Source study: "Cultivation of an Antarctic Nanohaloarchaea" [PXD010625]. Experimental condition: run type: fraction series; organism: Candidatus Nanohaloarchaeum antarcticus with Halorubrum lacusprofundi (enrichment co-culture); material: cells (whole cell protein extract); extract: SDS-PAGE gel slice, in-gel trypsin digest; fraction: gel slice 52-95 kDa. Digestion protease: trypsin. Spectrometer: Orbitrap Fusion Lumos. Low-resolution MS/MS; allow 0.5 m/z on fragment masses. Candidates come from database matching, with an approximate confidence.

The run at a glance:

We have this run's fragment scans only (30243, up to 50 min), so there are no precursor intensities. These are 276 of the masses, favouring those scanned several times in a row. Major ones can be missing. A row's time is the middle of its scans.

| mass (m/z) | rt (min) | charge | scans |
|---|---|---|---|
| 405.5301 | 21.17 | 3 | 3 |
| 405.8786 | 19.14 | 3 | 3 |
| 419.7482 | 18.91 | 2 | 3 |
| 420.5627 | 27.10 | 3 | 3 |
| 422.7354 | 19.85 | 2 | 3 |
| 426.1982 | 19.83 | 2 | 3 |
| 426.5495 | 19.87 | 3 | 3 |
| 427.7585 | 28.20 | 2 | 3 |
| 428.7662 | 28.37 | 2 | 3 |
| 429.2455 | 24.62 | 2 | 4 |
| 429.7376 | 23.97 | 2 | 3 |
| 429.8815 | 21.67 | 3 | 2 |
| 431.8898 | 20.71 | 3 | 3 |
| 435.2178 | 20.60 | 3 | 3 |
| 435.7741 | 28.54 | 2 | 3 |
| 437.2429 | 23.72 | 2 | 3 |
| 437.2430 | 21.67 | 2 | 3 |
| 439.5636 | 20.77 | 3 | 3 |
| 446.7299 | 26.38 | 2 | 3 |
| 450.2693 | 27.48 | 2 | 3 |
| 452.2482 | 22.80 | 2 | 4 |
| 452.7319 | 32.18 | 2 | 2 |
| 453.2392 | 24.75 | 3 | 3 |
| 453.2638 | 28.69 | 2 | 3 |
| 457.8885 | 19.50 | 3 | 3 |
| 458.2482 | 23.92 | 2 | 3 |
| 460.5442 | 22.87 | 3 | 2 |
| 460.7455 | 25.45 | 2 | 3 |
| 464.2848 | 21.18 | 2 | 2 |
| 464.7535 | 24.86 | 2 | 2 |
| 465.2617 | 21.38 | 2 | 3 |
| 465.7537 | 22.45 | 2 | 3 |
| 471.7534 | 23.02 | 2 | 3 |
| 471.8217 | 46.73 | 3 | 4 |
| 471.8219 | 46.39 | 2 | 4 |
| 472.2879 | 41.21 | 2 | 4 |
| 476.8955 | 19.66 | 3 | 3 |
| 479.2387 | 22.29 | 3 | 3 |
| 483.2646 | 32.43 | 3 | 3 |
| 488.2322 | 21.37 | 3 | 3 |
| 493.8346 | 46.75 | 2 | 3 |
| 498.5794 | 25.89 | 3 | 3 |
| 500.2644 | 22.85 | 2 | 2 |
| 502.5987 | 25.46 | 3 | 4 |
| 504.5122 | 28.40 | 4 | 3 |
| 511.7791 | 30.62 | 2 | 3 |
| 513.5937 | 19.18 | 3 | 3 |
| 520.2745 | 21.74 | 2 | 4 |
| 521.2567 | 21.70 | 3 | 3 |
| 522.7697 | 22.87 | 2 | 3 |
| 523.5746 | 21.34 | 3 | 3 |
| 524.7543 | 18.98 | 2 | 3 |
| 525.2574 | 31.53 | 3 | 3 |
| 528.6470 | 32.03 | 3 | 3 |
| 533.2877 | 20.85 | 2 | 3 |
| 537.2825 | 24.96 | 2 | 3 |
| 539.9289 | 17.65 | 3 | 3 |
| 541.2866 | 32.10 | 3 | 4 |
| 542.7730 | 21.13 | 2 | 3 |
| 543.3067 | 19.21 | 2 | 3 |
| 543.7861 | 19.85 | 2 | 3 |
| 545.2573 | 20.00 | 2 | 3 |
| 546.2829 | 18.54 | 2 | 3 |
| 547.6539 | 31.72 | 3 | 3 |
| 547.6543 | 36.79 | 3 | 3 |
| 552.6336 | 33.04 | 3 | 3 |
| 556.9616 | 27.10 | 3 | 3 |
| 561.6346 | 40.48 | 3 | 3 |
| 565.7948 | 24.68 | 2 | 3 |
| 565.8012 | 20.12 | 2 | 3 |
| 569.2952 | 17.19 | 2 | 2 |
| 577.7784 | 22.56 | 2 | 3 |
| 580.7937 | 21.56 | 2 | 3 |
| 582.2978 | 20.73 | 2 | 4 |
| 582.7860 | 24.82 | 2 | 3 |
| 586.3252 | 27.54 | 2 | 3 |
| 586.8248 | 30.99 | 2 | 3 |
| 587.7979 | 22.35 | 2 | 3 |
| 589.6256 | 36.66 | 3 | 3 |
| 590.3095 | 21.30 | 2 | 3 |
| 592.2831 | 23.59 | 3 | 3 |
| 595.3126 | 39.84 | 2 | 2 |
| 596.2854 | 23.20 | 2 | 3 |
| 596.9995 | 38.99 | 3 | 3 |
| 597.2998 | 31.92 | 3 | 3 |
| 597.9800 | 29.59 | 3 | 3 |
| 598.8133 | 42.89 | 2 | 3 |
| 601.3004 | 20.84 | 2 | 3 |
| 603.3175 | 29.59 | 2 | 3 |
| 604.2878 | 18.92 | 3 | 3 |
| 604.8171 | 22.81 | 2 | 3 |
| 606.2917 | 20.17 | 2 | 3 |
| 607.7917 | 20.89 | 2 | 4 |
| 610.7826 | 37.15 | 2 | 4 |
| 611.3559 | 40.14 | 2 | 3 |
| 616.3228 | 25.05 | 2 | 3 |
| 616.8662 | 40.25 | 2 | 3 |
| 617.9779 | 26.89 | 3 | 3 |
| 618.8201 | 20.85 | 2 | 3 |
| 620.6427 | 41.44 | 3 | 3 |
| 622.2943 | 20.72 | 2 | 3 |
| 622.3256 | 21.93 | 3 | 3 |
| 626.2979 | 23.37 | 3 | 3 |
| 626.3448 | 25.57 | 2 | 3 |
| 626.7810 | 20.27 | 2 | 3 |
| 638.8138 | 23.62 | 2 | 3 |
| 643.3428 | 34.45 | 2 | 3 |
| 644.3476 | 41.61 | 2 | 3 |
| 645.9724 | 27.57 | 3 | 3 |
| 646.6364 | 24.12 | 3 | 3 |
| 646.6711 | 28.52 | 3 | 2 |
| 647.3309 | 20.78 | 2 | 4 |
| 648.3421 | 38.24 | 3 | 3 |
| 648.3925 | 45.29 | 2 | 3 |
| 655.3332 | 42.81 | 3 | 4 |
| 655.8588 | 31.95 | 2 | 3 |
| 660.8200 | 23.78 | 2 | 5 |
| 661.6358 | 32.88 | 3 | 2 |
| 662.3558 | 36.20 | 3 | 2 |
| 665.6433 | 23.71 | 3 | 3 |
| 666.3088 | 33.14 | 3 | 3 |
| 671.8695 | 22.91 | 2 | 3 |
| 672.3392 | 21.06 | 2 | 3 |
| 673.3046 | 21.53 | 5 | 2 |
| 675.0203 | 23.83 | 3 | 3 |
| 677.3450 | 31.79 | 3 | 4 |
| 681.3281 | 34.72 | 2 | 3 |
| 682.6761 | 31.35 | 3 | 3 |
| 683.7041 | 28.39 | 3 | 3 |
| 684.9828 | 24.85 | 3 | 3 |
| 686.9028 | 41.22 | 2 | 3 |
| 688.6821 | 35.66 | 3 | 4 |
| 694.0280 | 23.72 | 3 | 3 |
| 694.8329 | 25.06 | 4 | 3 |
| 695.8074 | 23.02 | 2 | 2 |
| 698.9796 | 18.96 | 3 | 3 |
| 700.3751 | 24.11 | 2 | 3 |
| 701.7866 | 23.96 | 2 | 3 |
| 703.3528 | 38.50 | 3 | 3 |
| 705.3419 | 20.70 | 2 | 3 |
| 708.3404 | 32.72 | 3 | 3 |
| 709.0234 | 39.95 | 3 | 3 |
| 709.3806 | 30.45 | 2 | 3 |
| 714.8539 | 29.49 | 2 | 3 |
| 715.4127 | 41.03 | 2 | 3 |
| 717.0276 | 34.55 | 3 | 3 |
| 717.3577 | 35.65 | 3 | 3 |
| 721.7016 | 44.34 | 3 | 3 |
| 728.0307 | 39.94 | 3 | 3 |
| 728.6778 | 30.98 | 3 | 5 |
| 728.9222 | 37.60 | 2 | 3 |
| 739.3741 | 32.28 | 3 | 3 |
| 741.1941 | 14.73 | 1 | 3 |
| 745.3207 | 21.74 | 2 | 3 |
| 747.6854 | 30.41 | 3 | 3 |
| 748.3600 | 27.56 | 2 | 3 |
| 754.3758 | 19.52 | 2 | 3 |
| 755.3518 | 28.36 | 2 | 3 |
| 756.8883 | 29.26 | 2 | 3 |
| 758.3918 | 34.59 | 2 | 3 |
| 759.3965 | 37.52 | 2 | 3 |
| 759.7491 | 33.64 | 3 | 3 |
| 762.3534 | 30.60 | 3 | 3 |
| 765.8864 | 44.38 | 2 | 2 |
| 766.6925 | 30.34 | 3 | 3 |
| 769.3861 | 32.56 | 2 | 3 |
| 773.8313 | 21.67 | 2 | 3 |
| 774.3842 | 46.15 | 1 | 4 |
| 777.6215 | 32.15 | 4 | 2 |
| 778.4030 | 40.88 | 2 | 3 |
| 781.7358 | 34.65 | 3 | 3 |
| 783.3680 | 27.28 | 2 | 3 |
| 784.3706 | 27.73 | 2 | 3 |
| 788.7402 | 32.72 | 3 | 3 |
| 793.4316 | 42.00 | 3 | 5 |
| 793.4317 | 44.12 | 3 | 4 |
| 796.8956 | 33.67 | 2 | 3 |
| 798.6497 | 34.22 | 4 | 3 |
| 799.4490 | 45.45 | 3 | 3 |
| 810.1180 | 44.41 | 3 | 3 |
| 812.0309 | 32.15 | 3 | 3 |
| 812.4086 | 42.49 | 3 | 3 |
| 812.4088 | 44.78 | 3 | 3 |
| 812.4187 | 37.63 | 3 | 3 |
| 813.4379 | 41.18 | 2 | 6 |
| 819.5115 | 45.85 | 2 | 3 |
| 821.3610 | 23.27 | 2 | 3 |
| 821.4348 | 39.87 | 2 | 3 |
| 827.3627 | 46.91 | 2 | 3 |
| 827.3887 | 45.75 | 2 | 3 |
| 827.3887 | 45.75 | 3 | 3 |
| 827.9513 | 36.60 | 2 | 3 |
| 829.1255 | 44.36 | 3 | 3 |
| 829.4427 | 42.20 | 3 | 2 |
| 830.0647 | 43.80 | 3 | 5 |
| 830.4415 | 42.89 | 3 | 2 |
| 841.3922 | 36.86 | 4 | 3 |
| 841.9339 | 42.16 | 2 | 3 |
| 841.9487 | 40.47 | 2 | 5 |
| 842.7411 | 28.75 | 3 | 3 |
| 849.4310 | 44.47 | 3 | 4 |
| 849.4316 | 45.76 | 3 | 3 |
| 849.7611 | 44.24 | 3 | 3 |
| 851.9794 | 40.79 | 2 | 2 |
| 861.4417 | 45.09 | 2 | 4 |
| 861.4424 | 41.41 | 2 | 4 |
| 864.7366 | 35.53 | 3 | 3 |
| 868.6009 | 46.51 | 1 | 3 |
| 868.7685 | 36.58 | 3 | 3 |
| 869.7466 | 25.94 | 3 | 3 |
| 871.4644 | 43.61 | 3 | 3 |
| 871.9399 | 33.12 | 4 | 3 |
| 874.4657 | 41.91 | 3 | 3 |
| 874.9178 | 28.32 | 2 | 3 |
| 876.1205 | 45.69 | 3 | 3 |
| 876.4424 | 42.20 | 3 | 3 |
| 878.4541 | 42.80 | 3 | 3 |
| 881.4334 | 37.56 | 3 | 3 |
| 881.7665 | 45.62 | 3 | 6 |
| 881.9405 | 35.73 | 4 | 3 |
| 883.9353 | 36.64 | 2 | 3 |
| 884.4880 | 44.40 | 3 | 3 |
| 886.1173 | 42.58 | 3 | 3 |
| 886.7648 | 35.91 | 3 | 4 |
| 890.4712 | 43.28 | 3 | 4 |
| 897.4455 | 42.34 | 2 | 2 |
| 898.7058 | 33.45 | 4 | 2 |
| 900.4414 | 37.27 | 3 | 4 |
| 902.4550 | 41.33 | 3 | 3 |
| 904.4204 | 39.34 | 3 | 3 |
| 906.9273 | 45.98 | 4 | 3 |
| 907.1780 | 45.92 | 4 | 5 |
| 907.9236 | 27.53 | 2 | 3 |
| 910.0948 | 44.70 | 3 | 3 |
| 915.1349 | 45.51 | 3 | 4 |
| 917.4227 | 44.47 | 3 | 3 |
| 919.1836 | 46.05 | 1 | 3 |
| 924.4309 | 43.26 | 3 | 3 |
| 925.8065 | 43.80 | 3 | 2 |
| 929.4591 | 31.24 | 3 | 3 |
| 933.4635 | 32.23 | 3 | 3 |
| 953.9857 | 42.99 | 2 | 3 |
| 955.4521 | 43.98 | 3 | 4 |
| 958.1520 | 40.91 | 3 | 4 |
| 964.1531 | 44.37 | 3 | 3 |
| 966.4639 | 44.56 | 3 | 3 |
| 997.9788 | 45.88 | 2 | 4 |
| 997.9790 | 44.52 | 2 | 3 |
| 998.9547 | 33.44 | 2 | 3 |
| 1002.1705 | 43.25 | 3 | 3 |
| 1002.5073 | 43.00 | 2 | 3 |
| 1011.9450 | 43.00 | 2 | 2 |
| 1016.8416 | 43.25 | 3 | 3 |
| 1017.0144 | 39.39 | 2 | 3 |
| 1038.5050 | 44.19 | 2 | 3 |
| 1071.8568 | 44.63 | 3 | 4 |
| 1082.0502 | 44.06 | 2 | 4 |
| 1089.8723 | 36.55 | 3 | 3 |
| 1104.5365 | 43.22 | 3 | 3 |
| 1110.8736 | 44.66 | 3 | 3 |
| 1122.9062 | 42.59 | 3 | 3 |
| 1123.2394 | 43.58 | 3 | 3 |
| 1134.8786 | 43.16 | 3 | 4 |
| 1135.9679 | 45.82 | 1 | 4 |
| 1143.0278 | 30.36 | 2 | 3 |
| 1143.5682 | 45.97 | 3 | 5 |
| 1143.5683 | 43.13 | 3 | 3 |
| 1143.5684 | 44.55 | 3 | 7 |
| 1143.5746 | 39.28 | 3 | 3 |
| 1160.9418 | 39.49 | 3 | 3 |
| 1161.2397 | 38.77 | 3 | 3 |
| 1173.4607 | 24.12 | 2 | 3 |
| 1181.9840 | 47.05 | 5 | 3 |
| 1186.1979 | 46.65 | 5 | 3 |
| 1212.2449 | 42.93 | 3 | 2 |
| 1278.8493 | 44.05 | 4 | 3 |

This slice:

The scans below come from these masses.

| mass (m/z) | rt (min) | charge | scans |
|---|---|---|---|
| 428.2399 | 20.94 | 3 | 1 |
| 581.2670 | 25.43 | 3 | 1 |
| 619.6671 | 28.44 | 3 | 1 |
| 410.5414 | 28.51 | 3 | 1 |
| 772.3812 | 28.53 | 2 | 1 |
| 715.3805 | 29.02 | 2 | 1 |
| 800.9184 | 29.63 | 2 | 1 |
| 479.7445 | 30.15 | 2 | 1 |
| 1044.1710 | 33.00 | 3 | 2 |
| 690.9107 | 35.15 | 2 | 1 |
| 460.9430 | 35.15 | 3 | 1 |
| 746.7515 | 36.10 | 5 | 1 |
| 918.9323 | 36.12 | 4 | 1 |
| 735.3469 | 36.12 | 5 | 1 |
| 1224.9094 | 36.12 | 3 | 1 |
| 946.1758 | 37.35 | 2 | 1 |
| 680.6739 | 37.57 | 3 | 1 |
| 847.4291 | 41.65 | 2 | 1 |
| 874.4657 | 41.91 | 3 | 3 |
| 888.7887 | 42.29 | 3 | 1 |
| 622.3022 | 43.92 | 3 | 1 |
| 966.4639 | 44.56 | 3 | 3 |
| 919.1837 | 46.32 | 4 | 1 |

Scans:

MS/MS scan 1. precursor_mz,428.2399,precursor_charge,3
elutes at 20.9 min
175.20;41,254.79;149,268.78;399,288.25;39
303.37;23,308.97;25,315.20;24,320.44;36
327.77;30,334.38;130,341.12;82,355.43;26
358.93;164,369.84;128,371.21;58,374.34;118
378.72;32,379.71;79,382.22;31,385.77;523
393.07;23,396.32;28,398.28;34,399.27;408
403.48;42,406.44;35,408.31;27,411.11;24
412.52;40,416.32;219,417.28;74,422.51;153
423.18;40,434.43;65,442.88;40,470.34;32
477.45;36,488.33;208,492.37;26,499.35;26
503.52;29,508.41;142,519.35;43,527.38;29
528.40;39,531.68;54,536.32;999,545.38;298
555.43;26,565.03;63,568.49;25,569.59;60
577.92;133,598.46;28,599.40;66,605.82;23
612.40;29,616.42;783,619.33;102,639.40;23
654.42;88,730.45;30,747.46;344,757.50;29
Peak annotations: y3 +IRK 416.32; y4 +E 545.38; y5 +A 616.42; y6 +M 747.46; y6(2+) 374.34; y7(2+) +H 442.88; b3 +RIE 399.27; b4 +H 536.32; b4(2+) 268.78; b5(2+) +M 334.38; b6(2+) +A 369.84; y3-H2O 398.28; y4-H2O 527.38; b3-NH3 382.22; b4-NH3 519.35; a4 508.41; parent-H2O(3+) 422.51; y3 isotope 417.28
Best hit: RIEHMAEIRK, probability 0.99

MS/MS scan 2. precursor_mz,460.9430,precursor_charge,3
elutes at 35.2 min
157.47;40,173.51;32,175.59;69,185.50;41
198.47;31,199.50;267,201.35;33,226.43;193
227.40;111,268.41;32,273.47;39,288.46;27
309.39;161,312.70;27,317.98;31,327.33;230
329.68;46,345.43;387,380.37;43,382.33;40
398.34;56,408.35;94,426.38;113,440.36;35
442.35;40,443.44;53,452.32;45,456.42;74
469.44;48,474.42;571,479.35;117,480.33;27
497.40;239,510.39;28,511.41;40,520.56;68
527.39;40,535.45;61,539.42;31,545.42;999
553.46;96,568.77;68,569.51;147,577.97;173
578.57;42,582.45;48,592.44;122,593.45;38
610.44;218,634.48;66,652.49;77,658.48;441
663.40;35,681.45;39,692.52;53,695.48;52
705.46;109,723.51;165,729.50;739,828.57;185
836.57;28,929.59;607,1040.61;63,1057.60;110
Peak annotations: y3 +GIR 345.43; y4 +E 474.42; y5 +A 545.42; y6 +L 658.48; y7 +A 729.50; y8 +V 828.57; y9 +T 929.59; y10 +Q 1057.60; y11(2+) +P 577.97; b4 452.32; b5 +T 553.46; b6 +V 652.49; b7 +A 723.51; b8 +L 836.57; y5-H2O 527.39; b5-H2O 535.45; b7-H2O 705.46
Best hit: LLPQTVALAEGIR, probability 0.99

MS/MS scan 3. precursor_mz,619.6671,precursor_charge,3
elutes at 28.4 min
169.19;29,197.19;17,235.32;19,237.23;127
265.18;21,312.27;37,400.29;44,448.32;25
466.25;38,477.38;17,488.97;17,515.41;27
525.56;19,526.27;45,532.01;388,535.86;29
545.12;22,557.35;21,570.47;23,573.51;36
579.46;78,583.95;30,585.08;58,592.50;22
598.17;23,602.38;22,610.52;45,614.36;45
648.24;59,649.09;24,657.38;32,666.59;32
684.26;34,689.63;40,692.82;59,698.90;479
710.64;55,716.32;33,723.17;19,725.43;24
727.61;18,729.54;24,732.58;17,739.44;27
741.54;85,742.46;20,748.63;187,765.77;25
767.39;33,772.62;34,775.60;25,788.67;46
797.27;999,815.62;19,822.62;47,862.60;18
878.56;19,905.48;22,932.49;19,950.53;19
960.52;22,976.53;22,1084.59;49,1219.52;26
Peak annotations: y9(2+) 583.95; y11(2+) +TE 698.90; y12(2+) +V 748.63; y13(2+) +P 797.27; y13(3+) 532.01; b2 +TY 265.18; b8 905.48; a2 237.23
Best hit: TYPVTETIHREEILR, probability 0.95

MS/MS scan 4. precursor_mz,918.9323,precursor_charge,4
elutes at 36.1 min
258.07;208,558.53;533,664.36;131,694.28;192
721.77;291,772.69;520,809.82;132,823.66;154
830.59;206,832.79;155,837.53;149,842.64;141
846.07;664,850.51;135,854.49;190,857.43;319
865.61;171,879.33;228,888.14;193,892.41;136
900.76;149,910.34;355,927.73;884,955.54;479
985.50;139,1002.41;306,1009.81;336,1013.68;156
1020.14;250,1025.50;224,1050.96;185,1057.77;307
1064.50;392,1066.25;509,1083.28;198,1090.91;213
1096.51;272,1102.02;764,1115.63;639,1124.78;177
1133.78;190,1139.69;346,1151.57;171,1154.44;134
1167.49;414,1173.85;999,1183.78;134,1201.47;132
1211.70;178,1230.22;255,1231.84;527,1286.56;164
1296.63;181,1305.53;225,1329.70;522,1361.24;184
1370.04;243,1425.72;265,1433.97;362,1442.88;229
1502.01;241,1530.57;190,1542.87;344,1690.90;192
Peak annotations: y5 664.36; y8 +PGH 955.54; y9 +C[Carbamidomethyl] 1115.63; y9(2+) 558.53; y11 +VD 1329.70; y12 +I 1442.88; y14 +FT 1690.90; y14(2+) 846.07; y15(2+) +Y 927.73; y17(2+) +NY 1066.25; y19(2+) +TD 1173.85; y20(2+) +D 1231.84; y21(2+) +F 1305.53; y22(2+) +E 1370.04; y23(2+) +Q 1433.97; y28(3+) 1139.69; b3 +GVT 258.07; b10 1064.50; b11 +F 1211.70; b14 +DTD 1542.87; b16(2+) +NY 910.34; y12-NH3 1425.72
Best hit: GVTIDIAHQEFDTDNYYFTIVDC[Carbamidomethyl]PGHRDFVK, probability 0.99

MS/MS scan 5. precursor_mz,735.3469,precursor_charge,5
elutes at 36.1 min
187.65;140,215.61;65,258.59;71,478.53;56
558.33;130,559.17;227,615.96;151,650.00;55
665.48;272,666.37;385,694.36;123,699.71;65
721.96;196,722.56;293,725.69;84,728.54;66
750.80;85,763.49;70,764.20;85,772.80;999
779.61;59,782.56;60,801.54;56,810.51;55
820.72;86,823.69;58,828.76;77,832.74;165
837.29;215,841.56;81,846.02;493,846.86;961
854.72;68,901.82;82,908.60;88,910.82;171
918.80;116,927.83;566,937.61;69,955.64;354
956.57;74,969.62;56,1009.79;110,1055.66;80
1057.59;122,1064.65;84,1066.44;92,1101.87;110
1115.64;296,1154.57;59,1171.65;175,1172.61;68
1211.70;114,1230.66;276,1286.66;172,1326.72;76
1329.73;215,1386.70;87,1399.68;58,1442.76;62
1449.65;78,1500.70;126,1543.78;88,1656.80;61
Same neutral mass as scan 4, in a different charge state and at about the same time. The peaks in common include that scan's y8, y9, y9(2+), y11, y12, y14(2+), y15(2+) and y17(2+).
Peak annotations: y6 801.54; y8 +PG 955.64; y8(2+) 478.53; y9 +C[Carbamidomethyl] 1115.64; y9(2+) 558.33; y10 +D 1230.66; y10(2+) 615.96; y11 +V 1329.73; y11(2+) 665.48; y12 +I 1442.76; y12(2+) 721.96; y13 +T 1543.78; y13(2+) 772.80; y14(2+) +F 846.02; y15(2+) +Y 927.83; y17(2+) +NY 1066.44; y27(3+) 1101.87; b10 1064.65; b11 +F 1211.70; b12 +D 1326.72; b15 +TDN 1656.80; b15(2+) 828.76; b16(2+) +Y 910.82; y7-NH3 841.56; y8-H2O 937.61; a8 779.61; y8 isotope 956.57
Best hit: GVTIDIAHQEFDTDNYYFTIVDC[Carbamidomethyl]PGHRDFVK, probability 0.99

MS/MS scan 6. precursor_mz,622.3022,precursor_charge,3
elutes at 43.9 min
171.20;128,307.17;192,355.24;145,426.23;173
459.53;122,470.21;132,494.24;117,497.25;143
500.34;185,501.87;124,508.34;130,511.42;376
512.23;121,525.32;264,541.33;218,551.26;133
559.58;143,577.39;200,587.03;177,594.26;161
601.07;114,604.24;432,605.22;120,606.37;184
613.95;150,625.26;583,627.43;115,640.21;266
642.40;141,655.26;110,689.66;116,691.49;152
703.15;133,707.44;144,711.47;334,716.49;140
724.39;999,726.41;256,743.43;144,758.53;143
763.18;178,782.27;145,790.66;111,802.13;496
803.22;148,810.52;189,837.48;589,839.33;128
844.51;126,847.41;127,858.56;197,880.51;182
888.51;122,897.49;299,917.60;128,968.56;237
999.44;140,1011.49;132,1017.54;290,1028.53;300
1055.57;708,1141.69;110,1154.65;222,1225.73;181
Peak annotations: y2 +C[Carbamidomethyl]K 307.17; y4 +GF 511.42; y5 +N 625.26; y6 +V 724.39; y7 +I 837.48; y8 +M 968.56; y9 +S 1055.57; y10 +V 1154.65; y11 +A 1225.73; y14(2+) +PEQ 790.66; b2 +GI 171.20; b7 711.47; b8 +V 810.52; b9 +S 897.49; b10 +M 1028.53; b11 +I 1141.69; a4 355.24; b5-H2O or y4-NH3 494.24
Best hit: GIDPEQAVSMIVNGFC[Carbamidomethyl]K, probability 0.99

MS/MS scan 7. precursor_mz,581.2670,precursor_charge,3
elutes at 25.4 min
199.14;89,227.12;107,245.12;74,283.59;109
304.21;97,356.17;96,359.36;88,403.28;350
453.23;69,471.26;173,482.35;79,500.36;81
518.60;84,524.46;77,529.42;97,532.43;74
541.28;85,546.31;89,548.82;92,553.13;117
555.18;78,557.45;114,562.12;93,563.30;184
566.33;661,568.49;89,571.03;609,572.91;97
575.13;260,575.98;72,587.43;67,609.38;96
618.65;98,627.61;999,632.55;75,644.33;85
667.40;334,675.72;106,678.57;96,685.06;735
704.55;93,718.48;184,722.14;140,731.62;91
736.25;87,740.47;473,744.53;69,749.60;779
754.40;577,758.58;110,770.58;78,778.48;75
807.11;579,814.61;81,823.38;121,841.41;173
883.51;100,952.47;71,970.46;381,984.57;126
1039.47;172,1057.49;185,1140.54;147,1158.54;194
Peak annotations: y2 +ER 304.21; y3 +V 403.28; y4 +Y 566.33; y5 +T 667.40; y6 +S 754.40; y7 +E 883.51; y8 +T 984.57; y9 +R 1140.54; y9(2+) 571.03; y10(2+) +L 627.61; y11(2+) +D 685.06; y12(2+) +E 749.60; y13(2+) +D 807.11; b2 +ED 245.12; b2-H2O 227.12; b3-H2O 356.17; b4-H2O 471.26; b7-H2O 841.41; b8-H2O 970.46; b9-H2O 1057.49; b9-H2O(2+) 529.42; b10-H2O 1158.54; y12-H2O(2+) or b6-H2O 740.47
Best hit: EDEDLRTESTYVER, probability 0.99

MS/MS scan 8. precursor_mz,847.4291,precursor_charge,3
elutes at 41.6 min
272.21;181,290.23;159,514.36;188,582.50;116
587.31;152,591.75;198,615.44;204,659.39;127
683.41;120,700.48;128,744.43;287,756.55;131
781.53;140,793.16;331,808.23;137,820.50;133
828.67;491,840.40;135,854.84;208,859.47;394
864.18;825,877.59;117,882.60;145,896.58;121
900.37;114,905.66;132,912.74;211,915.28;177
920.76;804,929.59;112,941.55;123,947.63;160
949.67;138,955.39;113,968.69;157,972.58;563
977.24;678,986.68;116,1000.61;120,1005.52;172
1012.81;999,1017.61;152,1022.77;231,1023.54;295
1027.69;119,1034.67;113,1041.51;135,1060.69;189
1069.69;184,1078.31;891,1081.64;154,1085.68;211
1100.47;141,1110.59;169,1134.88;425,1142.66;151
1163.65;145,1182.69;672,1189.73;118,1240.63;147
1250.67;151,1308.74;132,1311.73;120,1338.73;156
Peak annotations: y2 +DR 290.23; y5 +NRV 659.39; y14(2+) 793.16; y15(2+) +A 828.67; y16(2+) +A 864.18; y17(2+) +L 920.76; y18(2+) +L 977.24; y19(2+) +A 1012.81; y20(2+) +M 1078.31; y21(2+) +L 1134.88; b3 +DGV 272.21; b6 +LMA 587.31; b7 +L 700.48; b10 +LAA 955.39; b13 +GTH 1250.67
Best hit: DGVLMALLAAGTHAAEPFDNRVDR selected as M+1, probability 0.99

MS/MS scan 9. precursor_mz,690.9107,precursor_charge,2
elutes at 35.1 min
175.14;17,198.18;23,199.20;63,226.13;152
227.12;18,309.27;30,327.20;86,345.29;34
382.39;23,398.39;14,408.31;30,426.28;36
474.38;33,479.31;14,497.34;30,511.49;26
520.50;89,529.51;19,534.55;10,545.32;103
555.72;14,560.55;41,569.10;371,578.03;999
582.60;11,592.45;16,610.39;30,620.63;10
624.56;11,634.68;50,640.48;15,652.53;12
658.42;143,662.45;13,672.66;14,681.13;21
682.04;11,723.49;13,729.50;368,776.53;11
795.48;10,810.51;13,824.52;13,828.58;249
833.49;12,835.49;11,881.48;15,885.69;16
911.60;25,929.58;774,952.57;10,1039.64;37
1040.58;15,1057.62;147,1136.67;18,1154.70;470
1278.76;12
The same neutral mass as scan 2, in a different charge state and at about the same time. Recurring here: scan 2's y4, y5, y6, y7, y8, y9, y10 and y11(2+).
Peak annotations: y1 +R 175.14; y3 +GI 345.29; y4 +E 474.38; y5 +A 545.32; y6 +L 658.42; y7 +A 729.50; y8 +V 828.58; y9 +T 929.58; y10 +Q 1057.62; y11 +P 1154.70; y11(2+) 578.03; b7 723.49; y3-H2O 327.20; y9-H2O 911.60; y10-H2O 1039.64; y10-H2O(2+) 520.50; y11-H2O(2+) 569.10; a2 199.20
Best hit: LLPQTVALAEGIR, probability 0.99

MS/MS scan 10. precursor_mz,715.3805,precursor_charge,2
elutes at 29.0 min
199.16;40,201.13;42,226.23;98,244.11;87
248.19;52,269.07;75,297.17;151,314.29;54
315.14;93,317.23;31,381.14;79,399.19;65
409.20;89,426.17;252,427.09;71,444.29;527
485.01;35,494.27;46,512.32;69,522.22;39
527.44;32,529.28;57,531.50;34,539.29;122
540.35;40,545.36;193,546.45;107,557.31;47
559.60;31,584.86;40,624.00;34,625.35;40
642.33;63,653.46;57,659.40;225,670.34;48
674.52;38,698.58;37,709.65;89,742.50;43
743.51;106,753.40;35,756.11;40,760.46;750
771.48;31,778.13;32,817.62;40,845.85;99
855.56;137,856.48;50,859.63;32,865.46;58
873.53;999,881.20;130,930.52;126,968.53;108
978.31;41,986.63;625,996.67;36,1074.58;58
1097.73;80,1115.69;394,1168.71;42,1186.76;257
Peak annotations: y2 +TK 248.19; y4 +PV 444.29; y5 +T 545.36; y6 +N 659.40; y7 +T 760.46; y8 +L 873.53; y9 +L 986.63; y10 +E 1115.69; y11 +A 1186.76; b2 +EN 244.11; b3 +A 315.14; b5 +EL 557.31; b6 +L 670.34; b7 +T 771.48; y5-H2O 527.44; y7-H2O 742.50; y8-H2O 855.56; y10-H2O 1097.73; y11-H2O 1168.71; b2-H2O 226.23; b3-H2O 297.17; b4-H2O 426.17; b5-H2O 539.29; b7-H2O 753.40; b9-H2O 968.53; a5 529.28; y7-NH3 or a7 743.51
Best hit: ENAELLTNTPVTK, probability 0.99

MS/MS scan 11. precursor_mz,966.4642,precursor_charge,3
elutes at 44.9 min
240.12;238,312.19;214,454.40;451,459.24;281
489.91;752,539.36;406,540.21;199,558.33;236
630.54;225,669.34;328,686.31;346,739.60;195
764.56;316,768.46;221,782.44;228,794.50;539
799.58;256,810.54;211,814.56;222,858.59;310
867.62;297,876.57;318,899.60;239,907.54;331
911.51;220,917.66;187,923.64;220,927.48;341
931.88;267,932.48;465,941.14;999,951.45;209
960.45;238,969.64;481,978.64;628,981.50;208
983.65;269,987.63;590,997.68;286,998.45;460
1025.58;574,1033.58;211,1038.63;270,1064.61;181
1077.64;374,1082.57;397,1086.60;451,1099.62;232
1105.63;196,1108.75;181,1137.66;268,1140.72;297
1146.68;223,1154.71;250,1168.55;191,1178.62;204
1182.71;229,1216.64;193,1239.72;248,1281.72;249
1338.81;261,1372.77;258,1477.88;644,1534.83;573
Peak annotations: -
Best hit: no reliable match

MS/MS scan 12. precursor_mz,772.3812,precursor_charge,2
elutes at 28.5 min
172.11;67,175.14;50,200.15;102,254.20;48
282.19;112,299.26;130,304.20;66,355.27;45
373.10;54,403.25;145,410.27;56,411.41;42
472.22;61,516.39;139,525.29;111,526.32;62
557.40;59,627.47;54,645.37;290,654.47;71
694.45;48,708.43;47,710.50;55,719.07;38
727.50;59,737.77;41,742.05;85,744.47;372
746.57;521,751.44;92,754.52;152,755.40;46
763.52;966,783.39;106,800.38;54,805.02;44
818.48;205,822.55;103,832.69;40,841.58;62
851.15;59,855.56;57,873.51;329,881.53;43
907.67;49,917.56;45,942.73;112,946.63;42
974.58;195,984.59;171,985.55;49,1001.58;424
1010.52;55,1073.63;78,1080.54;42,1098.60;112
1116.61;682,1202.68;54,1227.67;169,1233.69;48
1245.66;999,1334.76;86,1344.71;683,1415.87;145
Peak annotations: y1 +R 175.14; y2 +E 304.20; y3 +V 403.25; y4 +I 516.39; y5 +E 645.37; y6 +V 744.47; y7 +E 873.51; y8 +Q 1001.58; y9 +D 1116.61; y10 +E 1245.66; y11 +V 1344.71; y12 +A 1415.87; y12(2+) 708.43; b2 +QA 200.15; b3 +V 299.26; b7 800.38; y5-H2O 627.47; y6-NH3 727.50; y7-H2O 855.56; y8-NH3 984.59; y9-H2O 1098.60; y10-H2O 1227.67; b3-NH3 282.19; b4-H2O 410.27; b5-H2O 525.29; b6-NH3 654.47; b7-NH3 783.39; b8-H2O 881.53; b9-H2O 1010.52; a2 172.11; parent-H2O(2+) 763.52; y8-NH3 isotope 985.55
Best hit: QAVEDQEVEIVER, probability 0.99

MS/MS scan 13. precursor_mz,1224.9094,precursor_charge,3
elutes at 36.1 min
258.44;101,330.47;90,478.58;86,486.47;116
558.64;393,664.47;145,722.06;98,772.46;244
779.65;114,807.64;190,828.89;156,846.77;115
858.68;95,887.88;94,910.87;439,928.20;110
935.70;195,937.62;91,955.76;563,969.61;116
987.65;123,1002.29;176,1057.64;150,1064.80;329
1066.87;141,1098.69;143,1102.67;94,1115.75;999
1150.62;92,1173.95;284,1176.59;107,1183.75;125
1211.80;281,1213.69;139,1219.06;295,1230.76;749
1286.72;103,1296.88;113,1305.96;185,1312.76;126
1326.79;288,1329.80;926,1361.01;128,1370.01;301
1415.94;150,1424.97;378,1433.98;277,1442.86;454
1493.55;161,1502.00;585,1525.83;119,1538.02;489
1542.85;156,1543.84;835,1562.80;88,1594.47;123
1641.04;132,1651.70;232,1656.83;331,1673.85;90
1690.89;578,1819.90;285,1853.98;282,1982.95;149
Same neutral mass as scan 4, at another charge and at about the same time. Shared peaks include that scan's y8, y9, y9(2+), y11, y12, y14, y22(2+) and y23(2+).
Peak annotations: y5 664.47; y7 +GH 858.68; y8 +P 955.76; y8(2+) 478.58; y9 +C[Carbamidomethyl] 1115.75; y9(2+) 558.64; y10 +D 1230.76; y11 +V 1329.80; y12 +I 1442.86; y12(2+) 722.06; y13 +T 1543.84; y14 +F 1690.89; y15 +Y 1853.98; y22(2+) 1370.01; y23(2+) +Q 1433.98; y24(2+) +H 1502.00; y25(2+) +A 1538.02; y26(2+) +I 1594.47; b3 +GVT 258.44; b5 +ID 486.47; b8 +IAH 807.64; b9 +Q 935.70; b10 +E 1064.80; b11 +F 1211.80; b12 +D 1326.79; b14 +TD 1542.85; b15 +N 1656.83; b15(2+) 828.89; b16 +Y 1819.90; b16(2+) 910.87; b17 +Y 1982.95; b28(2+) 1641.04; b30(3+) +FV 1176.59; y8-H2O 937.62; y9-NH3 1098.69; y11-NH3 1312.76; y22-H2O(2+) 1361.01; y24-H2O(2+) 1493.55; a8 779.65; a11 1183.75; y23-H2O(2+) or y12-H2O 1424.97; b14-NH3 or y13-H2O 1525.83; parent-H2O(3+) 1219.06
Best hit: GVTIDIAHQEFDTDNYYFTIVDC[Carbamidomethyl]PGHRDFVK, probability 0.99

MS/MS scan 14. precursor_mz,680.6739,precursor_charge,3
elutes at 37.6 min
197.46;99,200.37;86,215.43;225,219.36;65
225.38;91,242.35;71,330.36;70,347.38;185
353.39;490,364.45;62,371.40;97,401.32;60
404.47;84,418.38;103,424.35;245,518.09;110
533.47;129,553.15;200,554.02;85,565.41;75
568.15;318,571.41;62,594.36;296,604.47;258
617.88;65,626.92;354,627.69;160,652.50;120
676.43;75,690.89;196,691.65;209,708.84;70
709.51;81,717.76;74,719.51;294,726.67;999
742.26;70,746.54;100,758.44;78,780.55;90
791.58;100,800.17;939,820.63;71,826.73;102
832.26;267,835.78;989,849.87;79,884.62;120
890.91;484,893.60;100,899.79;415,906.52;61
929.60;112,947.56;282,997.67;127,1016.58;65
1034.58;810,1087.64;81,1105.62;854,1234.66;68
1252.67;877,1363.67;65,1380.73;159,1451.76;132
Peak annotations: y3 +TRK 404.47; y4 +E 533.47; y5 +A 604.47; y6 +D 719.51; y8 +DL 947.56; y9 +S 1034.58; y9(2+) 518.09; y10 +A 1105.62; y10(2+) 553.15; y11 +F 1252.67; y11(2+) 626.92; y11(3+) 418.38; y12 +Q 1380.73; y12(2+) 690.89; y13 +A 1451.76; y13(2+) 726.67; y14(2+) +F 800.17; y15(2+) +A 835.78; y16(2+) +Q 899.79; b3 +ELQ 371.40; y8-H2O 929.60; y9-H2O 1016.58; y10-H2O 1087.64; y11-H2O 1234.66; y11-H2O(2+) 617.88; y12-NH3 1363.67; b4-H2O 424.35; b5-H2O 571.41; b12-H2O(2+) 652.50
Best hit: ELQAFAQFASDLDAETRK, probability 0.99

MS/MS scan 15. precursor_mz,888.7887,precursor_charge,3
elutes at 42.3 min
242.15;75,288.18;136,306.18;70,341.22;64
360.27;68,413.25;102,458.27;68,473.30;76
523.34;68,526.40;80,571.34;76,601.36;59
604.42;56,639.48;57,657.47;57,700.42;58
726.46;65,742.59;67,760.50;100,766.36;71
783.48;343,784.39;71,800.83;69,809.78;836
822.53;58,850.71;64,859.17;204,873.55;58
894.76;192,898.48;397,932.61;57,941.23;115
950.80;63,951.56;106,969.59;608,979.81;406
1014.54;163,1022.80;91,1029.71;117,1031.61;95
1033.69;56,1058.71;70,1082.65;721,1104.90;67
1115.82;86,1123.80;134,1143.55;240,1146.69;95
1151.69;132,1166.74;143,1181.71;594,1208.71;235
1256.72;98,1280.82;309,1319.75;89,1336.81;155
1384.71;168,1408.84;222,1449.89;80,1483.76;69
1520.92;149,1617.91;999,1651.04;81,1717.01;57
Peak annotations: y3 +HTR 413.25; y4 +I 526.40; y5 +L 639.48; y6 +S 726.46; y7 +G 783.48; y8 +D 898.48; y9 +A 969.59; y10 +L 1082.65; y11 +V 1181.71; y12 +V 1280.82; y13 +Q 1408.84; y15 +EL 1651.04; y17(2+) +TE 941.23; y18(2+) +Y 1022.80; y20(2+) +DA 1115.82; b9 1014.54; b10 +E 1143.55; b11 +L 1256.72; b12 +Q 1384.71; b13 +V 1483.76; b13(2+) 742.59; y9-H2O 951.56; b7-H2O 766.36; a3 306.18
Best hit: YGITDAYTEELQVVLADGSLIHTR, probability 0.99

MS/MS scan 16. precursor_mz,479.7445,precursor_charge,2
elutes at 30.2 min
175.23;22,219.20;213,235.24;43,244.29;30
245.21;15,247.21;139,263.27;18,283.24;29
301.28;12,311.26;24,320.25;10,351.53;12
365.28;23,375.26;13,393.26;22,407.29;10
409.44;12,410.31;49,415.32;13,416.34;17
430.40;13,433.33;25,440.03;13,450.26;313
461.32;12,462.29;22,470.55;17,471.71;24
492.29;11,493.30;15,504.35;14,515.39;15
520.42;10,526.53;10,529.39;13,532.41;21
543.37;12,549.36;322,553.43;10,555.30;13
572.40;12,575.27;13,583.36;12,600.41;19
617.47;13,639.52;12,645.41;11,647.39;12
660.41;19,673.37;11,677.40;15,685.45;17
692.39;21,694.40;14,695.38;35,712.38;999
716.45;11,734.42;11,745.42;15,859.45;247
Peak annotations: y1 +R 175.23; y3 +MS 393.26; y4 +G 450.26; y5 +V 549.36; y6 +Y 712.38; y7 +F 859.45; b2 +VF 247.21; b3 +Y 410.31; y2-H2O 244.29; y4-NH3 433.33; y5-NH3 532.41; y6-NH3 695.38; a2 219.20
Best hit: VFYVGMSR, probability 0.99

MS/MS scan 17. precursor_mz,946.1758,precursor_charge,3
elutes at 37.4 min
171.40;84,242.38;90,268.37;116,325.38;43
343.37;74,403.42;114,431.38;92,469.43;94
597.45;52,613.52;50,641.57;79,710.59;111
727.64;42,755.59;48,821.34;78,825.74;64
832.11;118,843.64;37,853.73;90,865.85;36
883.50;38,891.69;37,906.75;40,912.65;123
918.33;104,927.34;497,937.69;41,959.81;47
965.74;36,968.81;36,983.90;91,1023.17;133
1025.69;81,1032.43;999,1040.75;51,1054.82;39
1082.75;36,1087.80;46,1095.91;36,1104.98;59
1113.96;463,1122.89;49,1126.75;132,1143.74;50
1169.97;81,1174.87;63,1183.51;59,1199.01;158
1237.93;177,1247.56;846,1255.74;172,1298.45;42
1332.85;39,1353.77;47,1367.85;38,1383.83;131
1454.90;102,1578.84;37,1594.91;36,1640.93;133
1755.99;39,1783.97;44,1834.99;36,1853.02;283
Peak annotations: y4 469.43; y5 +K 597.45; y6 +L 710.59; y7 +D 825.74; y8 +S 912.65; y9 +L 1025.69; y10 +T 1126.75; y11 +E 1255.74; y12 +K 1383.83; y13 +A 1454.90; y14 +W 1640.93; y14(2+) 821.34; y15 +D 1755.99; y16 +P 1853.02; y16(2+) 927.34; y17(2+) +L 983.90; y18(2+) +P 1032.43; y19(2+) +Y 1113.96; y20(2+) +L 1169.97; y21(2+) +G 1199.01; y22(2+) +P 1247.56; y22(3+) 832.11; y23(3+) +T 865.85; b2 +VA 171.40; b3 +A 242.38; b4 +T 343.37; y11-H2O 1237.93; y16-H2O 1834.99; y16-H2O(2+) 918.33; y18-H2O(2+) 1023.17; b4-H2O 325.38; b8-H2O 755.59; b10-H2O 965.74; b20-H2O(2+) 1054.82
Best hit: VAATPGLYPLPDWAKETLSDLKGHQK selected as M+1, probability 0.99

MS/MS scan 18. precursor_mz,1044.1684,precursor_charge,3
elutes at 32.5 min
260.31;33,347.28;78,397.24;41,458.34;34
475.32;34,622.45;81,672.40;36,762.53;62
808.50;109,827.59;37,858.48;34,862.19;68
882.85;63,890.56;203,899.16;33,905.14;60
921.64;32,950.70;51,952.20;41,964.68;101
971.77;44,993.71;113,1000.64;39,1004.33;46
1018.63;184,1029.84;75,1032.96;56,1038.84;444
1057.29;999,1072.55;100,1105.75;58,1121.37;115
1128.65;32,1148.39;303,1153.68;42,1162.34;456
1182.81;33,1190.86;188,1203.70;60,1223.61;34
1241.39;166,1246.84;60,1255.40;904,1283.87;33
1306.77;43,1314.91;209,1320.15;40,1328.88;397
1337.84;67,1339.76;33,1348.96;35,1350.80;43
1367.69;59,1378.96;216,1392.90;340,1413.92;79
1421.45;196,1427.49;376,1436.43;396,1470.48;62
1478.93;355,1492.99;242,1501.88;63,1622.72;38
Peak annotations: y2 +IK 260.31; y3 +S 347.28; y4 +Q 475.32; y5 +F 622.45; y7 +GE 808.50; y8 +I 921.64; y9 +P 1018.63; y11 +GQ 1203.70; y12 +F 1350.80; y13 +Q 1478.93; y17(2+) 1004.33; y19(2+) +YA 1121.37; y24(2+) 1421.45; b8 890.56; b12 1367.69; b13(2+) +R 762.53; b16(2+) +EQF 964.68; b18(2+) +GQ 1057.29; b19(2+) +P 1105.75; b20(2+) +I 1162.34; b21(2+) +G 1190.86; b22(2+) +E 1255.40; b23(2+) +F 1328.88; b24(2+) +Q 1392.90; b25(2+) +S 1436.43; b26(2+) +I 1492.99; y4-NH3 458.34; y9-H2O 1000.64; y10-H2O 1128.65; b25-H2O(2+) 1427.49
Best hit: AAFEEARDYAGE[Carbamidomethyl]REQFGQPIGEFQSIK, probability 0.30 or AAFE[Carbamidomethyl]EARDYAGEREQFGQPIGEFQSIK, probability 0.20 or AAFEEARD[Carbamidomethyl]YAGEREQFGQPIGEFQSIK, probability 0.10 or AAFEE[Carbamidomethyl]ARDYAGEREQFGQPIGEFQSIK, probability 0.10
Positional isomers that this scan does not fully resolve.

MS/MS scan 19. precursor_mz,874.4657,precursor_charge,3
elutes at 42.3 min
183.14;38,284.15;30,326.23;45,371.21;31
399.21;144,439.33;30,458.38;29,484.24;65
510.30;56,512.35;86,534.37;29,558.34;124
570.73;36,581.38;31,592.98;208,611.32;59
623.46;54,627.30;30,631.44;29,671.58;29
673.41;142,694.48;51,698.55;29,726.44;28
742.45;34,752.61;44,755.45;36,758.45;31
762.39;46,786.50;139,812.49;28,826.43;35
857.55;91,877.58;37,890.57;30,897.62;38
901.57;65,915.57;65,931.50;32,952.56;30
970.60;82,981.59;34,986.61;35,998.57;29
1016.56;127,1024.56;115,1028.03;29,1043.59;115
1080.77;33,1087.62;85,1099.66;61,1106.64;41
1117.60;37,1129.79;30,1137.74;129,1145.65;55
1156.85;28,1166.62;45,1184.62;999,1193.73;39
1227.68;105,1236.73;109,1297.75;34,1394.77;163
Peak annotations: y6 558.34; y7 +D 673.41; y8 +L 786.50; y9 +D 901.57; y10 +D 1016.56; y11 +A 1087.62; y12 +P 1184.62; y12(2+) 592.98; y13 +L 1297.75; y14 +P 1394.77; y16(2+) +EQ 826.43; b5 510.30; b6 +L 623.46; b7 +A 694.48; b8 +Y 857.55; b9 +L 970.60; b10 +E 1099.66; b11 +Q 1227.68; y10-H2O 998.57; y12-H2O 1166.62; b9-H2O 952.56
Best hit: LAPLDLAYLEQPLPADDLDGAAALR, probability 0.99

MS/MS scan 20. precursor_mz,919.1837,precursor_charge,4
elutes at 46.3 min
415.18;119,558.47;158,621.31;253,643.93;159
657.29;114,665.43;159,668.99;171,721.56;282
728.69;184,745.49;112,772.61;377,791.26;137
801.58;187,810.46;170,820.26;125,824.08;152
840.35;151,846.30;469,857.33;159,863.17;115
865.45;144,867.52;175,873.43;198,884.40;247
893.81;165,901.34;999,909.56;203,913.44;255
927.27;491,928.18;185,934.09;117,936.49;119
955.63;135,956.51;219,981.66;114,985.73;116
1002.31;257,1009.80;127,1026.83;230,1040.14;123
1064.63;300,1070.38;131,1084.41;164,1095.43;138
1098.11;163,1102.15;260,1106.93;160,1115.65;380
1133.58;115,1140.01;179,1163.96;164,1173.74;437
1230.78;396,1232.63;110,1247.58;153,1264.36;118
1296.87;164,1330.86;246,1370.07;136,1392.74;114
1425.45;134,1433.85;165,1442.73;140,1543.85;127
Peak annotations: y6 801.58; y8 +PG 955.63; y9 +C[Carbamidomethyl] 1115.65; y9(2+) 558.47; y10 +D 1230.78; y11(2+) +V 665.43; y12 +I 1442.73; y13 +T 1543.85; y14(2+) +F 846.30; y15(2+) +Y 927.27; y22(2+) 1370.07; y23(2+) +Q 1433.85; y23(3+) 956.51; b10 1064.63
Best hit: GVTIDIAHQEFDTDNYYFTIVDC[Carbamidomethyl]PGHRDFVK selected as M+1, probability 0.90

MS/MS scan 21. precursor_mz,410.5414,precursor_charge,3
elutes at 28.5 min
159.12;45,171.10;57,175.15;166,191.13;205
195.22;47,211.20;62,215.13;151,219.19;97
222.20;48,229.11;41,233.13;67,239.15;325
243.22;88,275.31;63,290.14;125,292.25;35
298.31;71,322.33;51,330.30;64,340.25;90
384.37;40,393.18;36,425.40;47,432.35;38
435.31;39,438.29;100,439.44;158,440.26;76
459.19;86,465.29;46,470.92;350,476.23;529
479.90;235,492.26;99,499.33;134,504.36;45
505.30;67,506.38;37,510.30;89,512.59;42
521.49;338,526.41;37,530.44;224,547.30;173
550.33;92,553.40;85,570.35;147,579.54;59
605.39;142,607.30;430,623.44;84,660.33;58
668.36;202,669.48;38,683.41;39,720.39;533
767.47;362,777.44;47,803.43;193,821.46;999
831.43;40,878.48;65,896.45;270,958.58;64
Peak annotations: y1 +R 175.15; y2 +D 290.14; y3 +W 476.23; y4 +M 607.30; y5 +L 720.39; y6 +T 821.46; y7 +H 958.58; y7(2+) 479.90; y8(2+) +T 530.44; b2 +AV 171.10; b5 +THT 510.30; b6 +L 623.44; b8(2+) +MW 470.92; y3-NH3 459.19; y6-H2O 803.43; y8-H2O(2+) 521.49; b5-H2O 492.26; b6-H2O 605.39; W immonium 159.12
Best hit: AVTHTLMWDR, probability 0.99

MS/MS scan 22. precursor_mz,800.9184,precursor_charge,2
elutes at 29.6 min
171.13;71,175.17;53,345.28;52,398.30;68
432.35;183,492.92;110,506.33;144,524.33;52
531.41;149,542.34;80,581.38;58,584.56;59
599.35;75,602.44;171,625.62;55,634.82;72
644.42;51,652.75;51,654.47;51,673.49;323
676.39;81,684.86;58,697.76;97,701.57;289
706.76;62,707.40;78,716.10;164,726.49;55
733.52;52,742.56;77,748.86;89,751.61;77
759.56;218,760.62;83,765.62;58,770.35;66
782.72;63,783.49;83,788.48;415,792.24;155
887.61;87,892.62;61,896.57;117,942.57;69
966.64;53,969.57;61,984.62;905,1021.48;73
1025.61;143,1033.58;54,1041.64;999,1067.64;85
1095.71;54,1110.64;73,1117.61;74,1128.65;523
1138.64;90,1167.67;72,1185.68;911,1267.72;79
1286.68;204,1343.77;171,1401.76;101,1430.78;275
Peak annotations: y1 +R 175.17; y3 +AV 345.28; y4 +S 432.35; y5 +V 531.41; y6 +A 602.44; y7 +A 673.49; y8 +D 788.48; y9 +V 887.61; y10 +P 984.62; y10(2+) 492.92; y11 +G 1041.64; y12 +S 1128.65; y13 +G 1185.68; y14 +T 1286.68; y15 +G 1343.77; y16 +S 1430.78; y16(2+) 716.10; y17(2+) +A 751.61; b2 +VA 171.13; y10-H2O 966.64; y12-H2O 1110.64; y13-H2O 1167.67; b5-H2O 398.30; b7-H2O 542.34; b8-H2O 599.35; parent-H2O(2+) 792.24
Best hit: VASGTGSGPVDAAVSAVR, probability 0.99

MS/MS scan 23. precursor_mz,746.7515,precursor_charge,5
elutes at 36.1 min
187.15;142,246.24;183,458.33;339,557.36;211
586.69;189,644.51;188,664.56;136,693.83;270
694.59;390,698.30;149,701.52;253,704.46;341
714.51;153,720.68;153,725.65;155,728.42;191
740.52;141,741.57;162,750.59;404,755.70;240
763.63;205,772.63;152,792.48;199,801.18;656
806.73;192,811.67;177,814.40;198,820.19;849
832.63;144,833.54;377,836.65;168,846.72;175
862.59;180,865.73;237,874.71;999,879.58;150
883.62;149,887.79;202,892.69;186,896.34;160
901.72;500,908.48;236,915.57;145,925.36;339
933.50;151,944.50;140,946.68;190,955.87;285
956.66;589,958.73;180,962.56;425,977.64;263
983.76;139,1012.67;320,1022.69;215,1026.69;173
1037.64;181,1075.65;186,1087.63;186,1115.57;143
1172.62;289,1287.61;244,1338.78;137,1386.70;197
Peak annotations: -
Best hit: no confident match

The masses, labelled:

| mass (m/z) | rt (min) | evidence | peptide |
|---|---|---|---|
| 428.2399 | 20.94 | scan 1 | RIEHMAEIRK |
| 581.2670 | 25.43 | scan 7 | EDEDLRTESTYVER |
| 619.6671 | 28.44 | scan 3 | TYPVTETIHREEILR |
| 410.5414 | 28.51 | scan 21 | AVTHTLMWDR |
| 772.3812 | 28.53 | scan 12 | QAVEDQEVEIVER |
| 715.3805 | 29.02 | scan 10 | ENAELLTNTPVTK |
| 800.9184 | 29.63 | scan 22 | VASGTGSGPVDAAVSAVR |
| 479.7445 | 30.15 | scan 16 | VFYVGMSR |
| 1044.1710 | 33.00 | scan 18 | AAFEEARDYAGE[Carbamidomethyl]REQFGQPIGEFQSIK (only a guess) |
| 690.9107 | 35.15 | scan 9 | LLPQTVALAEGIR |
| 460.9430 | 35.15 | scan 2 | LLPQTVALAEGIR |
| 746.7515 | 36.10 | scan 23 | unassigned |
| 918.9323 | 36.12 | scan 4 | GVTIDIAHQEFDTDNYYFTIVDC[Carbamidomethyl]PGHRDFVK |
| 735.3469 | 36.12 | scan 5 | GVTIDIAHQEFDTDNYYFTIVDC[Carbamidomethyl]PGHRDFVK |
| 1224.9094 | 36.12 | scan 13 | GVTIDIAHQEFDTDNYYFTIVDC[Carbamidomethyl]PGHRDFVK |
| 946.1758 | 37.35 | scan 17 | VAATPGLYPLPDWAKETLSDLKGHQK selected as M+1 |
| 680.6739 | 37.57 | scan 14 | ELQAFAQFASDLDAETRK |
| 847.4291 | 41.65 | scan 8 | DGVLMALLAAGTHAAEPFDNRVDR selected as M+1 |
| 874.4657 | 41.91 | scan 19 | LAPLDLAYLEQPLPADDLDGAAALR |
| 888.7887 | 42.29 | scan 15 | YGITDAYTEELQVVLADGSLIHTR |
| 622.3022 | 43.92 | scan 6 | GIDPEQAVSMIVNGFC[Carbamidomethyl]K |
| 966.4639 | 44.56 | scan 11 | unassigned |
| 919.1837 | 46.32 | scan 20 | GVTIDIAHQEFDTDNYYFTIVDC[Carbamidomethyl]PGHRDFVK selected as M+1 |